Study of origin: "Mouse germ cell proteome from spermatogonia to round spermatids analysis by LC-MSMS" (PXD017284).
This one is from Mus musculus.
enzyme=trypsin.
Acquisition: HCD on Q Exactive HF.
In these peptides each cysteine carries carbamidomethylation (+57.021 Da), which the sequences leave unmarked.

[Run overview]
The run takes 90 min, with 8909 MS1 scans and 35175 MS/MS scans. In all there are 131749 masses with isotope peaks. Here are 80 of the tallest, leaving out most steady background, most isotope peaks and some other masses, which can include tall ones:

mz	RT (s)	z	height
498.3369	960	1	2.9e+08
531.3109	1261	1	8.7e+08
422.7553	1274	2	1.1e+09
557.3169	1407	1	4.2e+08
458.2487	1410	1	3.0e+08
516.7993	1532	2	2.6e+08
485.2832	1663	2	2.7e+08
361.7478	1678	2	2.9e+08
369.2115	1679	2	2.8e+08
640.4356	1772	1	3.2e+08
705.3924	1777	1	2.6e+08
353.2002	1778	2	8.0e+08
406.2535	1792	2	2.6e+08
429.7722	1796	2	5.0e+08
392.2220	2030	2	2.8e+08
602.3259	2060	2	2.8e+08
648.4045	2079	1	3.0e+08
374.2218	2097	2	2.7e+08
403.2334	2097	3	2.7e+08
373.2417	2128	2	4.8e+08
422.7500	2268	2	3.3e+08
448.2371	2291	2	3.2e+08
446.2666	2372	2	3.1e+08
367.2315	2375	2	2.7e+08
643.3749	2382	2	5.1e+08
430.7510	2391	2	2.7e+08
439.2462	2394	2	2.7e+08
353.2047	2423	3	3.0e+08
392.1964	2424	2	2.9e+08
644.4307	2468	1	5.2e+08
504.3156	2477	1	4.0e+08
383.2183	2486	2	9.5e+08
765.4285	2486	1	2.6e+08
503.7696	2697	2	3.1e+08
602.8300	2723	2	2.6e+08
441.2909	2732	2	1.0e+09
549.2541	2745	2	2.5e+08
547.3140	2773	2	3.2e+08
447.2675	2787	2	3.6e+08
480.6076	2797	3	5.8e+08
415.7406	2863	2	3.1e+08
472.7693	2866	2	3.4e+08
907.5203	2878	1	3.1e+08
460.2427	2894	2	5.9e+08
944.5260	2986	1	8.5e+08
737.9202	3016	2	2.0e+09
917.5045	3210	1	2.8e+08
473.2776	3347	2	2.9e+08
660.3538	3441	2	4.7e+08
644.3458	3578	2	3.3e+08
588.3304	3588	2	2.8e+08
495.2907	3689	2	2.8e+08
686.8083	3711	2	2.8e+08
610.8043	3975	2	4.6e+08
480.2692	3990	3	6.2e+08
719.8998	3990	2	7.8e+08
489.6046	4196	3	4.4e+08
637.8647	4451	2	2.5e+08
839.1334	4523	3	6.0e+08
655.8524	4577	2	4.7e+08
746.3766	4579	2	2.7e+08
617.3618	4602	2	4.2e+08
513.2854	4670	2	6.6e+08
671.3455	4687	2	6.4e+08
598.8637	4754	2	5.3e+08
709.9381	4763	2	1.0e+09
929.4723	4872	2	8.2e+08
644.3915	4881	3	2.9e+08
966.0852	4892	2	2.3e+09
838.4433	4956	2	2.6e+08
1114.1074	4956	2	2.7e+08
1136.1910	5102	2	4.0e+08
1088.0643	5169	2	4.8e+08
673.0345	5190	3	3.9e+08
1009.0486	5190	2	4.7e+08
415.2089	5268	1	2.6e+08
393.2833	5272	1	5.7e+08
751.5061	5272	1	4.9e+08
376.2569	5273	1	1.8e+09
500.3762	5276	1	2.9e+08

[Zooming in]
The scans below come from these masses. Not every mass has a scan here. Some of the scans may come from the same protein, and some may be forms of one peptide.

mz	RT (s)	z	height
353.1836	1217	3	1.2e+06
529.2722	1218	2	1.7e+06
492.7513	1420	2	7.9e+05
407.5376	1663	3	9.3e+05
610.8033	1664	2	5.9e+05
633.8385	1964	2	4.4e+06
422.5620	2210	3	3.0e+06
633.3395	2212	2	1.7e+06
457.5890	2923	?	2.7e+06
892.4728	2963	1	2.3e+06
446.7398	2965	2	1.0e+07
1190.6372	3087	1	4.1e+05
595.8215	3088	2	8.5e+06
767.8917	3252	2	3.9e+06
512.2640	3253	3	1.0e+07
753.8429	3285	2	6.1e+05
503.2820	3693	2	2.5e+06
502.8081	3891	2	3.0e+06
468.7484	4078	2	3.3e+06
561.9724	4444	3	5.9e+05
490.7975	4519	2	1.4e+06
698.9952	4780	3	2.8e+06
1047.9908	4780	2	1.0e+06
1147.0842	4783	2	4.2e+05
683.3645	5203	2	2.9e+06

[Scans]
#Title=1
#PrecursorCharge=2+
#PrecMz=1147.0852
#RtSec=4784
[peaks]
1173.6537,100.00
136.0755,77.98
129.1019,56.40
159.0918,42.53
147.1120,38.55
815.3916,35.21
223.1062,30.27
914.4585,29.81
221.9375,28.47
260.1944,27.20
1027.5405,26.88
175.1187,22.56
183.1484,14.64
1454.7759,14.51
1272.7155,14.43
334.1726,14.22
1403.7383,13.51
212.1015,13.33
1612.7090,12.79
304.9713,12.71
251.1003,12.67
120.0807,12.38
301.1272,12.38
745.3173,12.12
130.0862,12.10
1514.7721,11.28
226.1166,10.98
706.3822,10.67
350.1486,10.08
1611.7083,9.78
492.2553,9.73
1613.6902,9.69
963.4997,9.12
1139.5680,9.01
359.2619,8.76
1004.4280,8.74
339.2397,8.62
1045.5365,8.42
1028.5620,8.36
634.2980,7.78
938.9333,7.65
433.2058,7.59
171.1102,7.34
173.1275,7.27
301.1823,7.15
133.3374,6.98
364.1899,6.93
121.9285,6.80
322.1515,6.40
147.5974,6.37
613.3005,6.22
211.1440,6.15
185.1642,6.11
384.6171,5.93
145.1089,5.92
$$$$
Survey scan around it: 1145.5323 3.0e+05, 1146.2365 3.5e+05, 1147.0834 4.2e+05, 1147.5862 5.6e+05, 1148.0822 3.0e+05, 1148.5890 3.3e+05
Top hit: LGYWNQQMVPIKEMTDVLK [firm]
From: Transcription elongation factor SPT5 (Supt5h, O55201)
Assignments: y1-H2O = 129.1019, y1-NH3 = 130.0862, Y immonium = 136.0755, y1 = 147.1120, W immonium = 159.0918, b2 = 171.1102, int PI-CO = 183.1484, int PI = 211.1440, y2 = 260.1944, int WN = 301.1272, int YW-CO = 322.1515, b3 = 334.1726, int YW = 350.1486, y3 = 359.2619, b5 = 634.2980, y6 = 706.3822, b6-NH3 = 745.3173, y8 = 963.4997, b8-NH3 = 1004.4280, y10 = 1173.6537, y11 = 1272.7155, y12 = 1403.7383, y13-NH3 = 1514.7721

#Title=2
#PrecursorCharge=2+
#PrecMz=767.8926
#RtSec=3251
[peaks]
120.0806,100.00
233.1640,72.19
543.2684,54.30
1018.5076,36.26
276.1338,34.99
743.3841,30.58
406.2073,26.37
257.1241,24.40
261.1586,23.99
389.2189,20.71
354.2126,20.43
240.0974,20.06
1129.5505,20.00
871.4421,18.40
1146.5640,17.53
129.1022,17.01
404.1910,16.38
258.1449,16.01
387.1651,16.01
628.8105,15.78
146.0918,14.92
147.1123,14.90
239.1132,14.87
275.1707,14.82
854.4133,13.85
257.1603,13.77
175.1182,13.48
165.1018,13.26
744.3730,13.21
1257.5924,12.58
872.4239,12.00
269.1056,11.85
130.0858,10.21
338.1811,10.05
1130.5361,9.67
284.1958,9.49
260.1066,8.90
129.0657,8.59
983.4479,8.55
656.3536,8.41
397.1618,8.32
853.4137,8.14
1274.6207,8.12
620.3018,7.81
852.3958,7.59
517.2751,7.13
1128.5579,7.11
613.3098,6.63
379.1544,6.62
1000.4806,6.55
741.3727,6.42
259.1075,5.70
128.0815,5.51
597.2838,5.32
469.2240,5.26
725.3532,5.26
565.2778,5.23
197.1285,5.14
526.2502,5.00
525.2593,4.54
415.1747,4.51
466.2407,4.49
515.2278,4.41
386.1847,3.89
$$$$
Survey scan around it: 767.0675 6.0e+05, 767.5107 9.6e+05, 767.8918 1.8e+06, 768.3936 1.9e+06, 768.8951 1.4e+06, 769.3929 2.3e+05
Top hit: LFQQFQSIHMQK [firm]
From: X-linked lymphocyte-regulated 4C (Xlr4c, Q3TKR2)
Assignments: F immonium = 120.0806, y1-H2O = 129.1022, y1-NH3 = 130.0858, y1 = 147.1123, a2 = 233.1640, int QQ = 257.1241, y2-H2O = 257.1603, y2-NH3 = 258.1449, int MQ = 260.1066, b2 = 261.1586, int HM = 269.1056, y2 = 275.1707, int FQ = 276.1338, int SIH = 338.1811, b3 = 389.2189, int HMQ = 397.1618, int FQQ = 404.1910, y3 = 406.2073, int QSIH = 466.2407, int SIHM = 469.2240, b4 = 517.2751, y4-H2O = 525.2593, y4 = 543.2684, y9-NH3(2+) = 565.2778, y10-H2O(2+) = 628.8105, y5 = 656.3536, y6 = 743.3841, y7-NH3 = 854.4133, y7 = 871.4421, y8 = 1018.5076, y9-H2O = 1128.5579, y9-NH3 = 1129.5505, y9 = 1146.5640, y10-NH3 = 1257.5924, y10 = 1274.6207

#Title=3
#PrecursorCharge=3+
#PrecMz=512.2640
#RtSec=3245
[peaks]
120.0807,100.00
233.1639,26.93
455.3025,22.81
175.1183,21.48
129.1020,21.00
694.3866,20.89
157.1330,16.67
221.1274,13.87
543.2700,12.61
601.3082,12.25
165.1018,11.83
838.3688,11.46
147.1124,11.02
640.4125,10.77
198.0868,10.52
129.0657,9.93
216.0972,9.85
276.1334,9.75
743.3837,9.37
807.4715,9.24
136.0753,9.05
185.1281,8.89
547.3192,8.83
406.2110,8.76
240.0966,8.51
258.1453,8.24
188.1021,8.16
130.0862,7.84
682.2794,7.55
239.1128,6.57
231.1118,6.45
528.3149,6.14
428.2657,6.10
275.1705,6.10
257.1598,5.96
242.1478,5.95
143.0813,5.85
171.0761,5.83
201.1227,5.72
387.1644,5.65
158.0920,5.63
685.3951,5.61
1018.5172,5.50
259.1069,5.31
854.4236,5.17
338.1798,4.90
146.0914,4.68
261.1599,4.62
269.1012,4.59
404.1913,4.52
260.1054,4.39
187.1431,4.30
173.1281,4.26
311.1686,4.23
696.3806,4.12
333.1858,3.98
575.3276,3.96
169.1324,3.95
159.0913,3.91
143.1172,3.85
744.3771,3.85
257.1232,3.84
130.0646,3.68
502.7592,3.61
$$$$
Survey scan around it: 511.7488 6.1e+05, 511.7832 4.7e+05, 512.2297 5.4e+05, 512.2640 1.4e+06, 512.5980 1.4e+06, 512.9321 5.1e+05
The same neutral mass as scan 2, at another charge and at about the same time. The peaks in common include scan 2's b2, y1, y2, y3, y4, y6 and y8.
Top hit: LFQQFQSIHMQK [firm]
From: X-linked lymphocyte-regulated 4C (Xlr4c, Q3TKR2)
Assignments: F immonium = 120.0807, y1-H2O = 129.1020, y1-NH3 = 130.0862, y1 = 147.1124, a2 = 233.1639, y2-H2O = 257.1598, y2-NH3 = 258.1453, b2 = 261.1599, y2 = 275.1705, int SIH = 338.1798, int FQQ = 404.1913, y3 = 406.2110, y4 = 543.2700, y6 = 743.3837, y7-NH3 = 854.4236, y8 = 1018.5172

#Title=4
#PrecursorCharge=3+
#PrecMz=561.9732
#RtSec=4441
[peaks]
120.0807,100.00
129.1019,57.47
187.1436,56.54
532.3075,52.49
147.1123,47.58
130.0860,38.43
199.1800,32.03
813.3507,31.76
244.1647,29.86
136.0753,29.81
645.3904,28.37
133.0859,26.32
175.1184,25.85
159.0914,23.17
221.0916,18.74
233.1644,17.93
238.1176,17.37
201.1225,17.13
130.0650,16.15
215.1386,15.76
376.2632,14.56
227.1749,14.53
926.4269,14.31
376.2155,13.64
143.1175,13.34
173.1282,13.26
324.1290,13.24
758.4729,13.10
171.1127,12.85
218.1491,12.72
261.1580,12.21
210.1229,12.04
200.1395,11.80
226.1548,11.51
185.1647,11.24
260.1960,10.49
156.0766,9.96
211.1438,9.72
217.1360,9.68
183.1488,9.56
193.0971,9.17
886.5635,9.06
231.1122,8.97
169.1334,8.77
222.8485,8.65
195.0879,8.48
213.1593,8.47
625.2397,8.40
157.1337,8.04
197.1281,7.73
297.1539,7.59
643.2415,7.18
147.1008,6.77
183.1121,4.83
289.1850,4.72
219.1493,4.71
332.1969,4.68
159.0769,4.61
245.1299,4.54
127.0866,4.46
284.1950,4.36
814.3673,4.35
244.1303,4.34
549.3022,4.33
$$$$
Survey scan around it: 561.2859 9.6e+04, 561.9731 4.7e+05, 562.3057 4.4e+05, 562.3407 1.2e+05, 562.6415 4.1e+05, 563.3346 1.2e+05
Top hit: GHEMTSIGLLLGVSAAK [firm]
From: Anaphase-promoting complex subunit 1 (Anapc1, P53995)
Assignments: y1-H2O = 129.1019, y1-NH3 = 130.0860, y1 = 147.1123, b2 = 195.0879, y2-H2O = 200.1395, y2-NH3 = 201.1225, y2 = 218.1491, int GVS = 244.1303, int IGL = 284.1950, y3 = 289.1850, b3 = 324.1290, y4 = 376.2155, y6 = 532.3075, b6-H2O = 625.2397, b6 = 643.2415, y7 = 645.3904, y8 = 758.4729, b8 = 813.3507, b9 = 926.4269

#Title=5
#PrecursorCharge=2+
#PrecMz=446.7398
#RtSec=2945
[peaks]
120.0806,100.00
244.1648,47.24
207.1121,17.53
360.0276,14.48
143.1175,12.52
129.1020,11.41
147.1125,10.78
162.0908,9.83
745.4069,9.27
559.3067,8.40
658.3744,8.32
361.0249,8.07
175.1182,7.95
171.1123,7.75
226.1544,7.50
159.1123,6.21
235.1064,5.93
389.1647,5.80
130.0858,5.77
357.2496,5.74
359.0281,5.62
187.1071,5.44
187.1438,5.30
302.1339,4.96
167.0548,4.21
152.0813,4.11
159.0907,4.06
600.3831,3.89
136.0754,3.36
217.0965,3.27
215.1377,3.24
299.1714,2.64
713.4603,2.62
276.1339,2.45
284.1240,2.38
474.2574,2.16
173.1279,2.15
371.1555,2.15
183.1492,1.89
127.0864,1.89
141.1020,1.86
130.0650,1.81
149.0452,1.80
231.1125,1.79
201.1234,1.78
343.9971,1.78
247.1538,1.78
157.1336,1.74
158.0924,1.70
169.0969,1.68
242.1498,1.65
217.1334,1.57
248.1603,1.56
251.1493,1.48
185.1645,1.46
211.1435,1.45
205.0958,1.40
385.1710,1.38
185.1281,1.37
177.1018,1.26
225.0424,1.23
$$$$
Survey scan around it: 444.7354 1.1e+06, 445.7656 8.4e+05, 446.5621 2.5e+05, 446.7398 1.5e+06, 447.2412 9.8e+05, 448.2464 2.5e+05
Top hit: FSVSDLPK [firm]
From: Acidic leucine-rich nuclear phosphoprotein 32 family member B (Anp32b, Q9EST5)
Assignments: F immonium = 120.0806, y1-H2O = 129.1020, y1-NH3 = 130.0858, y1 = 147.1125, int SV-CO = 159.1123, int SV-H2O = 169.0969, int LP-CO = 183.1492, int SV = 187.1071, a2 = 207.1121, int LP = 211.1435, b2-H2O = 217.0965, y2-H2O = 226.1544, b2 = 235.1064, y2 = 244.1648, int VSD-H2O = 284.1240, int VSD = 302.1339, y3 = 357.2496, int SVSD = 389.1647, y5 = 559.3067, y6 = 658.3744, y7 = 745.4069

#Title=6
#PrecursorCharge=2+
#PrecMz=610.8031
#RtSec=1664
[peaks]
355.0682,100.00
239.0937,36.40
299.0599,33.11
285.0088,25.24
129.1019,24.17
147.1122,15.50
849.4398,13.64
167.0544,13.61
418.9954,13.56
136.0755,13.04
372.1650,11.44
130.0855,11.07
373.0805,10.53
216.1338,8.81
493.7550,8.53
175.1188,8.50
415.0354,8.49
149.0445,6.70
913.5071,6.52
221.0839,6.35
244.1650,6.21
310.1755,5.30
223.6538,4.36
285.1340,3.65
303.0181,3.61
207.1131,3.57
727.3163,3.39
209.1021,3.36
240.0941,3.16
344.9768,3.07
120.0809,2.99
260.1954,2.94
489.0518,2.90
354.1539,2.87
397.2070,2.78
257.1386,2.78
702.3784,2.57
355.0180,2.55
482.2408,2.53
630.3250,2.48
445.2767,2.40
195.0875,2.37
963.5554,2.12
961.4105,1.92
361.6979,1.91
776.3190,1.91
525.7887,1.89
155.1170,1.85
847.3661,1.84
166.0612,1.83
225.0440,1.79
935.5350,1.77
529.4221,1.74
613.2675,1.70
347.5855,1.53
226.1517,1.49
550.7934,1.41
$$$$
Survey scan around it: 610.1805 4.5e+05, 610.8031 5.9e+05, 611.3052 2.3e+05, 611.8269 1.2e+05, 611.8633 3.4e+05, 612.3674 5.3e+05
Top hit: YAHFEQANIK [firm]
From: Nuclear pore complex protein Nup54 (Nup54, Q8BTS4)
Assignments: F immonium = 120.0809, y1-H2O = 129.1019, y1-NH3 = 130.0855, Y immonium = 136.0755, y1 = 147.1122, a2 = 207.1131, y2 = 260.1954, b3-H2O = 354.1539, b3 = 372.1650, y4 = 445.2767, y8(2+) = 493.7550, y6 = 702.3784, b7 = 847.3661, y7 = 849.4398, b8 = 961.4105

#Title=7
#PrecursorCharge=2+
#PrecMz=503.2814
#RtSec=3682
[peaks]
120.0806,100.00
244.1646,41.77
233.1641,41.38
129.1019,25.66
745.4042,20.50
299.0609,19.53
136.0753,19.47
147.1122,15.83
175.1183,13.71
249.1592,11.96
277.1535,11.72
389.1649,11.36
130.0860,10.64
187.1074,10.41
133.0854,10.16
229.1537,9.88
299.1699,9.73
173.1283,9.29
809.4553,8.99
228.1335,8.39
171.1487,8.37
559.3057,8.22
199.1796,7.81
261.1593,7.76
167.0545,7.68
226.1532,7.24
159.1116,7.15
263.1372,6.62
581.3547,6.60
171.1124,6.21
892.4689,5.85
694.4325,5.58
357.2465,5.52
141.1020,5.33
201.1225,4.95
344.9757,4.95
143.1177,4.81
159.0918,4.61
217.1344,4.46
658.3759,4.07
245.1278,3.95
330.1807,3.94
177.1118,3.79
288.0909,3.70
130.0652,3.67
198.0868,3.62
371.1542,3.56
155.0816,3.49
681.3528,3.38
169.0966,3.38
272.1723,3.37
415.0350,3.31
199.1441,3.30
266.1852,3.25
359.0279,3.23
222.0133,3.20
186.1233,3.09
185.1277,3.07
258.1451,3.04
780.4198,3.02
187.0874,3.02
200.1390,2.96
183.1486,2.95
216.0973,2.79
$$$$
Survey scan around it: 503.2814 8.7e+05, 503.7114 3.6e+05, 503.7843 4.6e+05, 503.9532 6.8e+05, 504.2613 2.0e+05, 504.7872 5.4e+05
Relative to scan 5, this peptide measures about 113.08 Da heavier. Recurring here: that scan's y1, y2, y3, y5, y6 and y7.
Top hit: LFSVSDLPK [firm]
From: Acidic leucine-rich nuclear phosphoprotein 32 family member B (Anp32b, Q9EST5)
Assignments: F immonium = 120.0806, y1-H2O = 129.1019, y1-NH3 = 130.0860, y1 = 147.1122, int SV-CO = 159.1116, int SV-H2O = 169.0966, int SV = 187.1074, y2-H2O = 226.1532, a2 = 233.1641, y2 = 244.1646, b2 = 261.1593, b3-H2O = 330.1807, y3 = 357.2465, int SVSD = 389.1649, y5 = 559.3057, y6 = 658.3759, y7 = 745.4042, y8 = 892.4689

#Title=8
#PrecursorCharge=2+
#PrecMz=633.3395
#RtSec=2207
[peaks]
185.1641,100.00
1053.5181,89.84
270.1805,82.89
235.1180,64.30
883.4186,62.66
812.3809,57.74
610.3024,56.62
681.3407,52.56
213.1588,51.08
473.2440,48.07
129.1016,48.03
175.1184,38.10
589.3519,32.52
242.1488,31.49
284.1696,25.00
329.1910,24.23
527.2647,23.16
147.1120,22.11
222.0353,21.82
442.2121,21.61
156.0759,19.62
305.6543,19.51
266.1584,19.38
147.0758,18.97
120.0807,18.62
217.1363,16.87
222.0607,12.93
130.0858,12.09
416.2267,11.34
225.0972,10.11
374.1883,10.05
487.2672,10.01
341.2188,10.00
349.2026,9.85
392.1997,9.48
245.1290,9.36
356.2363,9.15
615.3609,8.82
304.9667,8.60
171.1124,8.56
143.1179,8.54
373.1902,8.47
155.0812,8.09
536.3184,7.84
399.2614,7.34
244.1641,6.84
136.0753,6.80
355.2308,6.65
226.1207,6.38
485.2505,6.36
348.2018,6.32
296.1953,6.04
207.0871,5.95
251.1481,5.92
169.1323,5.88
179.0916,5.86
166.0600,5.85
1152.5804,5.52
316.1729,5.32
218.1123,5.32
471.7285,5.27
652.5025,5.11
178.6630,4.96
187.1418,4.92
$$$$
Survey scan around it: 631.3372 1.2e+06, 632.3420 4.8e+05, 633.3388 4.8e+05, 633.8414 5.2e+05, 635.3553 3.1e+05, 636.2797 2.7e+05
Top hit: LVGLAMAHGSPGR [firm]
From: Retinol dehydrogenase 13 (Rdh13, Q8CEE7)
Assignments: int GL-CO = 143.1179, int PG = 155.0812, int GL = 171.1124, y1 = 175.1184, a2 = 185.1641, b2 = 213.1588, int GLA = 242.1488, b3 = 270.1805, y6(2+) = 305.6543, y3 = 329.1910, int VGLA = 341.2188, int GLAM = 373.1902, y4 = 416.2267, y9(2+) = 442.2121, y5 = 473.2440, y11(2+) = 527.2647, y6 = 610.3024, y7 = 681.3407, y8 = 812.3809, y9 = 883.4186, y11 = 1053.5181, y12 = 1152.5804

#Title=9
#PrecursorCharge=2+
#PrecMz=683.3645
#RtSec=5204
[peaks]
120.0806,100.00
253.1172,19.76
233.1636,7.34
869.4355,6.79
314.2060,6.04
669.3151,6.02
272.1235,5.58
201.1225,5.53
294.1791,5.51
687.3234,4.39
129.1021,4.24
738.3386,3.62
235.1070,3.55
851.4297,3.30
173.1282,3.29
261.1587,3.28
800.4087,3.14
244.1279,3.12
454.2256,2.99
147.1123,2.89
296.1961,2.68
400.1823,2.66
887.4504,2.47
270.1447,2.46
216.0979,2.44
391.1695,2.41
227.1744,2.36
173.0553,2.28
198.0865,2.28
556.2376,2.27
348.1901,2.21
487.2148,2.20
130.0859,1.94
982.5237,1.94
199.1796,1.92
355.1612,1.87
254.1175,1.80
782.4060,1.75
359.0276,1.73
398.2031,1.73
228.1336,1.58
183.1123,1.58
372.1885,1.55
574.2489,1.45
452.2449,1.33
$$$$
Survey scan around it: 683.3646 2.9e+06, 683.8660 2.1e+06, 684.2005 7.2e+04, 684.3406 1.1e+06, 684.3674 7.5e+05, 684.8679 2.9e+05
Top hit: DGVQSSLLSLLFS [firm]
From: X-linked lymphocyte-regulated 4C (Xlr4c, Q3TKR2)
Assignments: F immonium = 120.0806, b2 = 173.0553, int SL-CO = 173.1282, int SL-H2O = 183.1123, int QS-H2O = 198.0865, int LL-CO = 199.1796, int SL = 201.1225, int QS = 216.0979, int LL = 227.1744, int VQ = 228.1336, int LF-CO = 233.1636, y2-H2O = 235.1070, a3 = 244.1279, y2 = 253.1172, b3-H2O = 254.1175, int LF = 261.1587, b3 = 272.1235, int SLL-H2O = 296.1961, int SLL = 314.2060, y3-H2O = 348.1901, a4 = 372.1885, b4 = 400.1823, b5 = 487.2148, b6-H2O = 556.2376, b6 = 574.2489, b7-H2O = 669.3151, b7 = 687.3234, b8-H2O = 782.4060, b8 = 800.4087, b9-H2O = 869.4355, b9 = 887.4504, b10-H2O = 982.5237

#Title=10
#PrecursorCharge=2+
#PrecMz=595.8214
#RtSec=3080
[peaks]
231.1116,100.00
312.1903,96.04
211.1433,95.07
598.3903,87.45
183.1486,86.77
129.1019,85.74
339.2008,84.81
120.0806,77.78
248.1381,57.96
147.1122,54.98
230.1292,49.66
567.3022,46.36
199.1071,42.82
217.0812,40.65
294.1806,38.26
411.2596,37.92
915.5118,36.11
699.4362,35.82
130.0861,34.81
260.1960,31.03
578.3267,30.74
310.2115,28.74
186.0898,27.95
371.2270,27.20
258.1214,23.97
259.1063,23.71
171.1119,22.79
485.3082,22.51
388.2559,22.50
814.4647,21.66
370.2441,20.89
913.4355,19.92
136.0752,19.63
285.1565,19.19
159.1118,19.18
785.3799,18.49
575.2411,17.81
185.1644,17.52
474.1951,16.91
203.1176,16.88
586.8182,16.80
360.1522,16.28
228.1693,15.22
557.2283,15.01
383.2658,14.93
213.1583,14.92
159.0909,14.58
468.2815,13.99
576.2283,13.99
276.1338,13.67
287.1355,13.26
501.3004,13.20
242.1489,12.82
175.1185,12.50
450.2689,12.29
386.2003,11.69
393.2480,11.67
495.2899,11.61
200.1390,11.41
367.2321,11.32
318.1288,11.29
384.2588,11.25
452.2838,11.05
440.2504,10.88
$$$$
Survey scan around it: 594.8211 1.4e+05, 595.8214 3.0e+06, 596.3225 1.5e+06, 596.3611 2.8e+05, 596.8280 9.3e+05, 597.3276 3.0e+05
Top hit: QFTDTPLQIK [firm]
From: Transcription elongation factor SPT5 (Supt5h, O55201)
Assignments: F immonium = 120.0806, y1-H2O = 129.1019, y1-NH3 = 130.0861, y1 = 147.1122, a2 = 248.1381, b2-H2O = 258.1214, b2-NH3 = 259.1063, y2 = 260.1960, b2 = 276.1338, int TPL-H2O = 294.1806, int TPL = 312.1903, int TDT = 318.1288, int PLQ = 339.2008, b3-NH3 = 360.1522, y3-H2O = 370.2441, y3-NH3 = 371.2270, y3 = 388.2559, int TPLQ = 440.2504, int PLQI = 452.2838, b4-H2O = 474.1951, b5-H2O = 575.2411, b5-NH3 = 576.2283, p-H2O(2+) = 586.8182, y5 = 598.3903, y6 = 699.4362, b7-H2O = 785.3799, y7 = 814.4647, b8-H2O = 913.4355, y8 = 915.5118

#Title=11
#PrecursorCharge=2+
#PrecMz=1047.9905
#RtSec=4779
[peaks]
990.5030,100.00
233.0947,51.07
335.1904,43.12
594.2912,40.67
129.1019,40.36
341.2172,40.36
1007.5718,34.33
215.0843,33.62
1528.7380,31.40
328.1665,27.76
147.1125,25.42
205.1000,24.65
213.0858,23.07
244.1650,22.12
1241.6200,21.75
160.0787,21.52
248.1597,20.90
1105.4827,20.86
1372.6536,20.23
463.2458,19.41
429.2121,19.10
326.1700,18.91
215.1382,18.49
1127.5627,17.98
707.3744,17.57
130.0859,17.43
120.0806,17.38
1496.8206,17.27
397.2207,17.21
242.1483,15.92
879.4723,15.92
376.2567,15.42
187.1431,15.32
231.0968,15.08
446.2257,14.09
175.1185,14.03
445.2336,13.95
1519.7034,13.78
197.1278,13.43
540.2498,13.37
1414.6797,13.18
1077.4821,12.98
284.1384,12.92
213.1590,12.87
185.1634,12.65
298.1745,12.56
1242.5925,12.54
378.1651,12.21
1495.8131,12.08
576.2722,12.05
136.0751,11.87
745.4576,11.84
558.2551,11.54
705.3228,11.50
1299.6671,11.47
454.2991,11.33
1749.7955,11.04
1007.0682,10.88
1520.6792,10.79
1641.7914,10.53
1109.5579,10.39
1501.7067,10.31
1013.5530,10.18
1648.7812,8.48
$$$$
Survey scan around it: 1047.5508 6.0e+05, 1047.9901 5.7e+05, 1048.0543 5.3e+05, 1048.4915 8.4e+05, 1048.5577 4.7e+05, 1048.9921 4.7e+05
Top hit: MTITEFMNHPWIMQSTK [firm]
From: MAP kinase-activated protein kinase 2 (Mapkapk2, P49138)
Assignments: F immonium = 120.0806, y1-H2O = 129.1019, y1-NH3 = 130.0859, y1 = 147.1125, int TI-CO = 187.1431, int TI-H2O = 197.1278, a2 = 205.1000, int TE-H2O = 213.0858, b2-H2O = 215.0843, int TI = 215.1382, int TE = 231.0968, b2 = 233.0947, y2 = 248.1597, int PW = 284.1384, b3-H2O = 328.1665, y3 = 335.1904, int TEF = 378.1651, int PWI = 397.2207, b4-H2O = 429.2121, y4-H2O = 445.2336, y4-NH3 = 446.2257, y4 = 463.2458, b5-H2O = 558.2551, b5 = 576.2722, y5 = 594.2912, b6-H2O = 705.3228, y6 = 707.3744, y8 = 990.5030, a9 = 1077.4821, b9 = 1105.4827, y9-H2O = 1109.5579, y9 = 1127.5627, y10 = 1241.6200, y11 = 1372.6536, b12 = 1501.7067, y12 = 1519.7034, y13 = 1648.7812, y14 = 1749.7955

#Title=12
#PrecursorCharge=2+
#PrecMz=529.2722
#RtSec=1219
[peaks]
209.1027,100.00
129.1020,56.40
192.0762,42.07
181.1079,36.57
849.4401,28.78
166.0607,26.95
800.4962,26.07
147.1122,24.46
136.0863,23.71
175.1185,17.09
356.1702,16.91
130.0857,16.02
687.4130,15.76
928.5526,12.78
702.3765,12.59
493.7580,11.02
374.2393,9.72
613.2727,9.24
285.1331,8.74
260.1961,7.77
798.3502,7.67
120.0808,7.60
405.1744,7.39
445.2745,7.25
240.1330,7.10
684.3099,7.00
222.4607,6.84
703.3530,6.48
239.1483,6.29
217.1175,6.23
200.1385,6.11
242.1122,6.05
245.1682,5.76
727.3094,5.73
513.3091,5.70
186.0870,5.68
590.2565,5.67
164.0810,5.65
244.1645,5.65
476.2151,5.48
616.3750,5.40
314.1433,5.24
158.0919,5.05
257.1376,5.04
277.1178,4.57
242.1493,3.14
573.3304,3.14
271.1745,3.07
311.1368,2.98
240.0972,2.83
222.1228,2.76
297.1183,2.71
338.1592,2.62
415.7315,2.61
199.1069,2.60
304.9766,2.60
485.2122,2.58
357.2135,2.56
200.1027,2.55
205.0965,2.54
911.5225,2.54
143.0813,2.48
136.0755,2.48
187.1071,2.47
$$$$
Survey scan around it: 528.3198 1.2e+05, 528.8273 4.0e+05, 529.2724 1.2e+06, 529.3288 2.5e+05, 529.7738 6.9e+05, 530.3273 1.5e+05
Against scan 6, the neutral mass is about 163.06 Da lighter. Recurring here: that scan's y1, y2, y4, y6, y7 and y8(2+). Moved by the same mass: that scan's b3 to 209.1027 (b2 here), b7 to 684.3099 (b6 here), b8 to 798.3502 (b7 here).
Top hit: AHFEQANIK [firm]
From: Nuclear pore complex protein Nup54 (Nup54, Q8BTS4)
Assignments: F immonium = 120.0808, y1-H2O = 129.1020, y1-NH3 = 130.0857, y1 = 147.1122, int AN-CO = 158.0919, a2 = 181.1079, int AN = 186.0870, int QA = 200.1027, b2 = 209.1027, int HF-CO = 257.1376, y2 = 260.1961, int FE = 277.1178, int HF = 285.1331, int QAN = 314.1433, b3-H2O = 338.1592, b3 = 356.1702, y3-NH3 = 357.2135, y3 = 374.2393, int FEQ = 405.1744, y4 = 445.2745, int FEQA = 476.2151, b4 = 485.2122, y8(2+) = 493.7580, y5 = 573.3304, b5 = 613.2727, b6 = 684.3099, y6 = 702.3765, b7 = 798.3502, y7 = 849.4401

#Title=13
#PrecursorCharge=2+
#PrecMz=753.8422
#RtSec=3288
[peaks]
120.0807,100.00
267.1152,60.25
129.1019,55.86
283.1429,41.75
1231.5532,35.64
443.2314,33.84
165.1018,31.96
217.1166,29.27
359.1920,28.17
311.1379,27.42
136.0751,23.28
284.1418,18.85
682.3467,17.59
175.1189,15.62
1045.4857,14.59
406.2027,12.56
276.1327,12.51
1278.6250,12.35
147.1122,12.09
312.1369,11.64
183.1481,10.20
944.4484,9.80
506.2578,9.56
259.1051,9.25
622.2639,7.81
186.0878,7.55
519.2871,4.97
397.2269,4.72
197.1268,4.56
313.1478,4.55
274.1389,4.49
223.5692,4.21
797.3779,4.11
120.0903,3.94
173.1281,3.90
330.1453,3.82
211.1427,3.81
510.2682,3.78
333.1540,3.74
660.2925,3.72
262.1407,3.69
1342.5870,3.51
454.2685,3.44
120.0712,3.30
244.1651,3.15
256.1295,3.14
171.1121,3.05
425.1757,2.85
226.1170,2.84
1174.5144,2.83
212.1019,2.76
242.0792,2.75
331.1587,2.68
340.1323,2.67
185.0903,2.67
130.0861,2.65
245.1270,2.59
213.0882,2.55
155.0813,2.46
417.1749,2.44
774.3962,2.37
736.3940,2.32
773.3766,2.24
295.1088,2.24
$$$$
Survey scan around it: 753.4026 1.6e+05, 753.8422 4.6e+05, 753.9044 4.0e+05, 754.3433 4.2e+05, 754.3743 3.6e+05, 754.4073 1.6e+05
Top hit: FQGETFDYIGSSR [firm]
From: Nicastrin (Ncstn, P57716)
Assignments: F immonium = 120.0807, Y immonium = 136.0751, y1 = 175.1189, y2-NH3 = 245.1270, b2-NH3 = 259.1051, b2 = 276.1327, b3 = 333.1540, y4 = 406.2027, y5 = 519.2871, y6 = 682.3467, y7 = 797.3779, y8 = 944.4484, y9 = 1045.4857, y10 = 1174.5144, y11 = 1231.5532, y12-NH3 = 1342.5870

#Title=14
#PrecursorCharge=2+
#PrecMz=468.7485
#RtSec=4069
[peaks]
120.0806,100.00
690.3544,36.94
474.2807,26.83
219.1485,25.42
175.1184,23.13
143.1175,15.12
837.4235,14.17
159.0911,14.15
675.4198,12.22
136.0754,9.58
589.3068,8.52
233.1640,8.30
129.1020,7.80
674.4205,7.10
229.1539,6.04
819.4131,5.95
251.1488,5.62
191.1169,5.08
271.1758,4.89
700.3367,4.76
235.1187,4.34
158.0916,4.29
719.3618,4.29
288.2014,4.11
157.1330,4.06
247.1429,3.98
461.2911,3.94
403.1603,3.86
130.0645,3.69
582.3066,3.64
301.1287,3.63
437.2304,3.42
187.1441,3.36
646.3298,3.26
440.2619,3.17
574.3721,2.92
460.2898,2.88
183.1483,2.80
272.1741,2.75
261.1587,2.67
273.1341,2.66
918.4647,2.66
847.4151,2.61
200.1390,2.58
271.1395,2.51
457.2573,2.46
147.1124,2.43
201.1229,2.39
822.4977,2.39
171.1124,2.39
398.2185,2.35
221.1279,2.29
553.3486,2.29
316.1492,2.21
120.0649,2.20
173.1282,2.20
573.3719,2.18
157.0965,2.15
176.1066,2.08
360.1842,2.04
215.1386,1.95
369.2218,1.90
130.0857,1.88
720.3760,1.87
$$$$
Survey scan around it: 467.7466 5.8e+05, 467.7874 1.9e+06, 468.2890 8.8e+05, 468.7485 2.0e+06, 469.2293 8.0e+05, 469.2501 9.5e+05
Top hit: VFTDWLR [firm]
From: Integrator complex assembly factor BRAT1 (Brat1, Q8C3R1)
Assignments: F immonium = 120.0806, y1-NH3 = 158.0916, W immonium = 159.0911, y1 = 175.1184, a2 = 219.1485, b2 = 247.1429, y2-NH3 = 271.1758, y2 = 288.2014, int TDW = 403.1603, y3-NH3 = 457.2573, y3 = 474.2807, y4 = 589.3068, y5 = 690.3544, y6-H2O = 819.4131, y6 = 837.4235

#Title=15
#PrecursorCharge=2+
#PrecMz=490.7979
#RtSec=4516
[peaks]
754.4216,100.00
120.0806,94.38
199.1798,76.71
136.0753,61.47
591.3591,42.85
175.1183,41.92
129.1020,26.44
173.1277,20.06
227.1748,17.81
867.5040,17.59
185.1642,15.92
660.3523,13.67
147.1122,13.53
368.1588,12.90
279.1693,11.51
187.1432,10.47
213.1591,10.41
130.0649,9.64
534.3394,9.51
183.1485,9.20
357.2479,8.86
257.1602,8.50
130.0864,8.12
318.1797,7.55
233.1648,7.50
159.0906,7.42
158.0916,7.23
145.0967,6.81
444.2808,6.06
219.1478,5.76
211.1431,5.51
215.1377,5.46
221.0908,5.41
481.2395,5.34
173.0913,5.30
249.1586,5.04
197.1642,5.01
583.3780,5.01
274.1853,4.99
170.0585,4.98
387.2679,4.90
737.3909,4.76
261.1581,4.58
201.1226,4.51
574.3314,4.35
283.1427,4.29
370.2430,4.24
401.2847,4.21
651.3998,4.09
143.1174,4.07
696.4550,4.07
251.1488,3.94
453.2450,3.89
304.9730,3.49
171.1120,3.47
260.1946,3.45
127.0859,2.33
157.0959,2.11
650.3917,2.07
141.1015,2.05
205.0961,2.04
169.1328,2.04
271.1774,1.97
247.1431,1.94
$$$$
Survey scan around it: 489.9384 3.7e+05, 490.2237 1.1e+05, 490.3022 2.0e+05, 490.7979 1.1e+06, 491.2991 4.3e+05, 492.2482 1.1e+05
Top hit: LLYGFLVR [firm]
From: Nicastrin (Ncstn, P57716)
Assignments: F immonium = 120.0806, Y immonium = 136.0753, y1-NH3 = 158.0916, y1 = 175.1183, int LV-CO = 185.1642, a2 = 199.1798, int GF = 205.0961, int LV = 213.1591, int YG = 221.0908, b2 = 227.1748, int FL-CO = 233.1648, y2-NH3 = 257.1602, int FL = 261.1581, y2 = 274.1853, int GFL = 318.1797, int YGF = 368.1588, y3-NH3 = 370.2430, y3 = 387.2679, int LYGF = 481.2395, y4 = 534.3394, y5-NH3 = 574.3314, y5 = 591.3591, y6-NH3 = 737.3909, y6 = 754.4216, y7 = 867.5040

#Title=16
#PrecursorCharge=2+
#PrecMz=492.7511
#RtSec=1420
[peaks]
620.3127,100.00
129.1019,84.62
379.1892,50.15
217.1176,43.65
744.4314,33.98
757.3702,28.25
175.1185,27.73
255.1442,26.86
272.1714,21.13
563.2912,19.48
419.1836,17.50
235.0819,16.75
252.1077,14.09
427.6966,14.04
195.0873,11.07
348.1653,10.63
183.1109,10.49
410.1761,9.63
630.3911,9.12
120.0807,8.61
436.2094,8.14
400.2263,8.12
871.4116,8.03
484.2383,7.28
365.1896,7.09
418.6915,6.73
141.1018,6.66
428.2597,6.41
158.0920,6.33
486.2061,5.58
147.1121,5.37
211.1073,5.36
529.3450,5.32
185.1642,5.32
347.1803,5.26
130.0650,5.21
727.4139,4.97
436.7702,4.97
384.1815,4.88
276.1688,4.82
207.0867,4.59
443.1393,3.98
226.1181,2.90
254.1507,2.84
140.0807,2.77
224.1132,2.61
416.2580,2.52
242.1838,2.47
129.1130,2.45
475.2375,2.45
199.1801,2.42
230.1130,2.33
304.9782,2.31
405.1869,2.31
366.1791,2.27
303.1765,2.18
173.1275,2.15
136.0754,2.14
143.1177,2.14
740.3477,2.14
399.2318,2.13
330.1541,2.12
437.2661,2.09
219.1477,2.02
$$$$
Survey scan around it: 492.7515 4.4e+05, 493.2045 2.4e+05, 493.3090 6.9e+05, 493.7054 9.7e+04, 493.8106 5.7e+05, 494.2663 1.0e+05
Top hit: INHGYQPR [firm]
From: Probable threonine protease PRSS50 (Prss50, Q8BLH5)
Assignments: R immonium = 129.1130, Y immonium = 136.0754, y1-NH3 = 158.0920, y1 = 175.1185, int HG = 195.0873, b2-NH3 = 211.1073, int NH-CO = 224.1132, int QP = 226.1181, int NH = 252.1077, y2-NH3 = 255.1442, y2 = 272.1714, b3-H2O = 347.1803, b3-NH3 = 348.1653, b3 = 365.1896, y6(2+) = 379.1892, y3 = 400.2263, b4-NH3 = 405.1869, y7-NH3(2+) = 427.6966, y7(2+) = 436.2094, p-NH3(2+) = 484.2383, int HGYQ = 486.2061, y4 = 563.2912, y5 = 620.3127, y6-NH3 = 740.3477, y6 = 757.3702, y7 = 871.4116

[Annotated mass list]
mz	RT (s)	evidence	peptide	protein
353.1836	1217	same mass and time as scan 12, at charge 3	AHFEQANIK	Nup54
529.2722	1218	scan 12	AHFEQANIK	Nup54
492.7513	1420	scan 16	INHGYQPR	Prss50
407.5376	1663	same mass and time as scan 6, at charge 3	YAHFEQANIK	Nup54
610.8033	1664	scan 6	YAHFEQANIK	Nup54
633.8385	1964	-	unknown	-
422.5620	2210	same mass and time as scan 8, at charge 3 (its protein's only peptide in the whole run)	LVGLAMAHGSPGR	Rdh13 (rests on one peptide)
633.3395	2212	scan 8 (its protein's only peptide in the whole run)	LVGLAMAHGSPGR	Rdh13 (rests on one peptide)
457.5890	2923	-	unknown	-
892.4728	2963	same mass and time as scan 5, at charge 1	FSVSDLPK	Anp32b
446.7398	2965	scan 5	FSVSDLPK	Anp32b
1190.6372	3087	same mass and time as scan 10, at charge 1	QFTDTPLQIK	Supt5h
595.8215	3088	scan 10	QFTDTPLQIK	Supt5h
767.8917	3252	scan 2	LFQQFQSIHMQK	Xlr4c
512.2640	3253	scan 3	LFQQFQSIHMQK	Xlr4c
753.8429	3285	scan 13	FQGETFDYIGSSR	Ncstn
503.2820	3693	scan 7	LFSVSDLPK	Anp32b
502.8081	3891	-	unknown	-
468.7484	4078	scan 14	VFTDWLR	Brat1
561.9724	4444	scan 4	GHEMTSIGLLLGVSAAK	Anapc1
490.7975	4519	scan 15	LLYGFLVR	Ncstn
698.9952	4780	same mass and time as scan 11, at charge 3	MTITEFMNHPWIMQSTK	Mapkapk2
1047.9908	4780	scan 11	MTITEFMNHPWIMQSTK	Mapkapk2
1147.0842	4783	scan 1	LGYWNQQMVPIKEMTDVLK	Supt5h
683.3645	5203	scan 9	DGVQSSLLSLLFS	Xlr4c

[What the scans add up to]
- Scans 1 and 10: 2 peptides of Transcription elongation factor SPT5 (Supt5h, O55201). These scans cover residues 202-211 and 245-263 of its 1082 residues.
- Scans 2, 3 and 9: 2 peptides of X-linked lymphocyte-regulated 4C (Xlr4c, Q3TKR2). These scans cover residues 137-148 and 203-215 of its 215 residues.
- Scans 5 and 7: 2 peptides of Acidic leucine-rich nuclear phosphoprotein 32 family member B (Anp32b, Q9EST5). These scans cover residues 54-62 of its 272 residues.
- Scans 6 and 12: 2 peptides of Nuclear pore complex protein Nup54 (Nup54, Q8BTS4). These scans cover residues 265-274 of its 510 residues.
- Scans 13 and 15: 2 peptides of Nicastrin (Ncstn, P57716). These scans cover residues 329-341 and 520-527 of its 708 residues.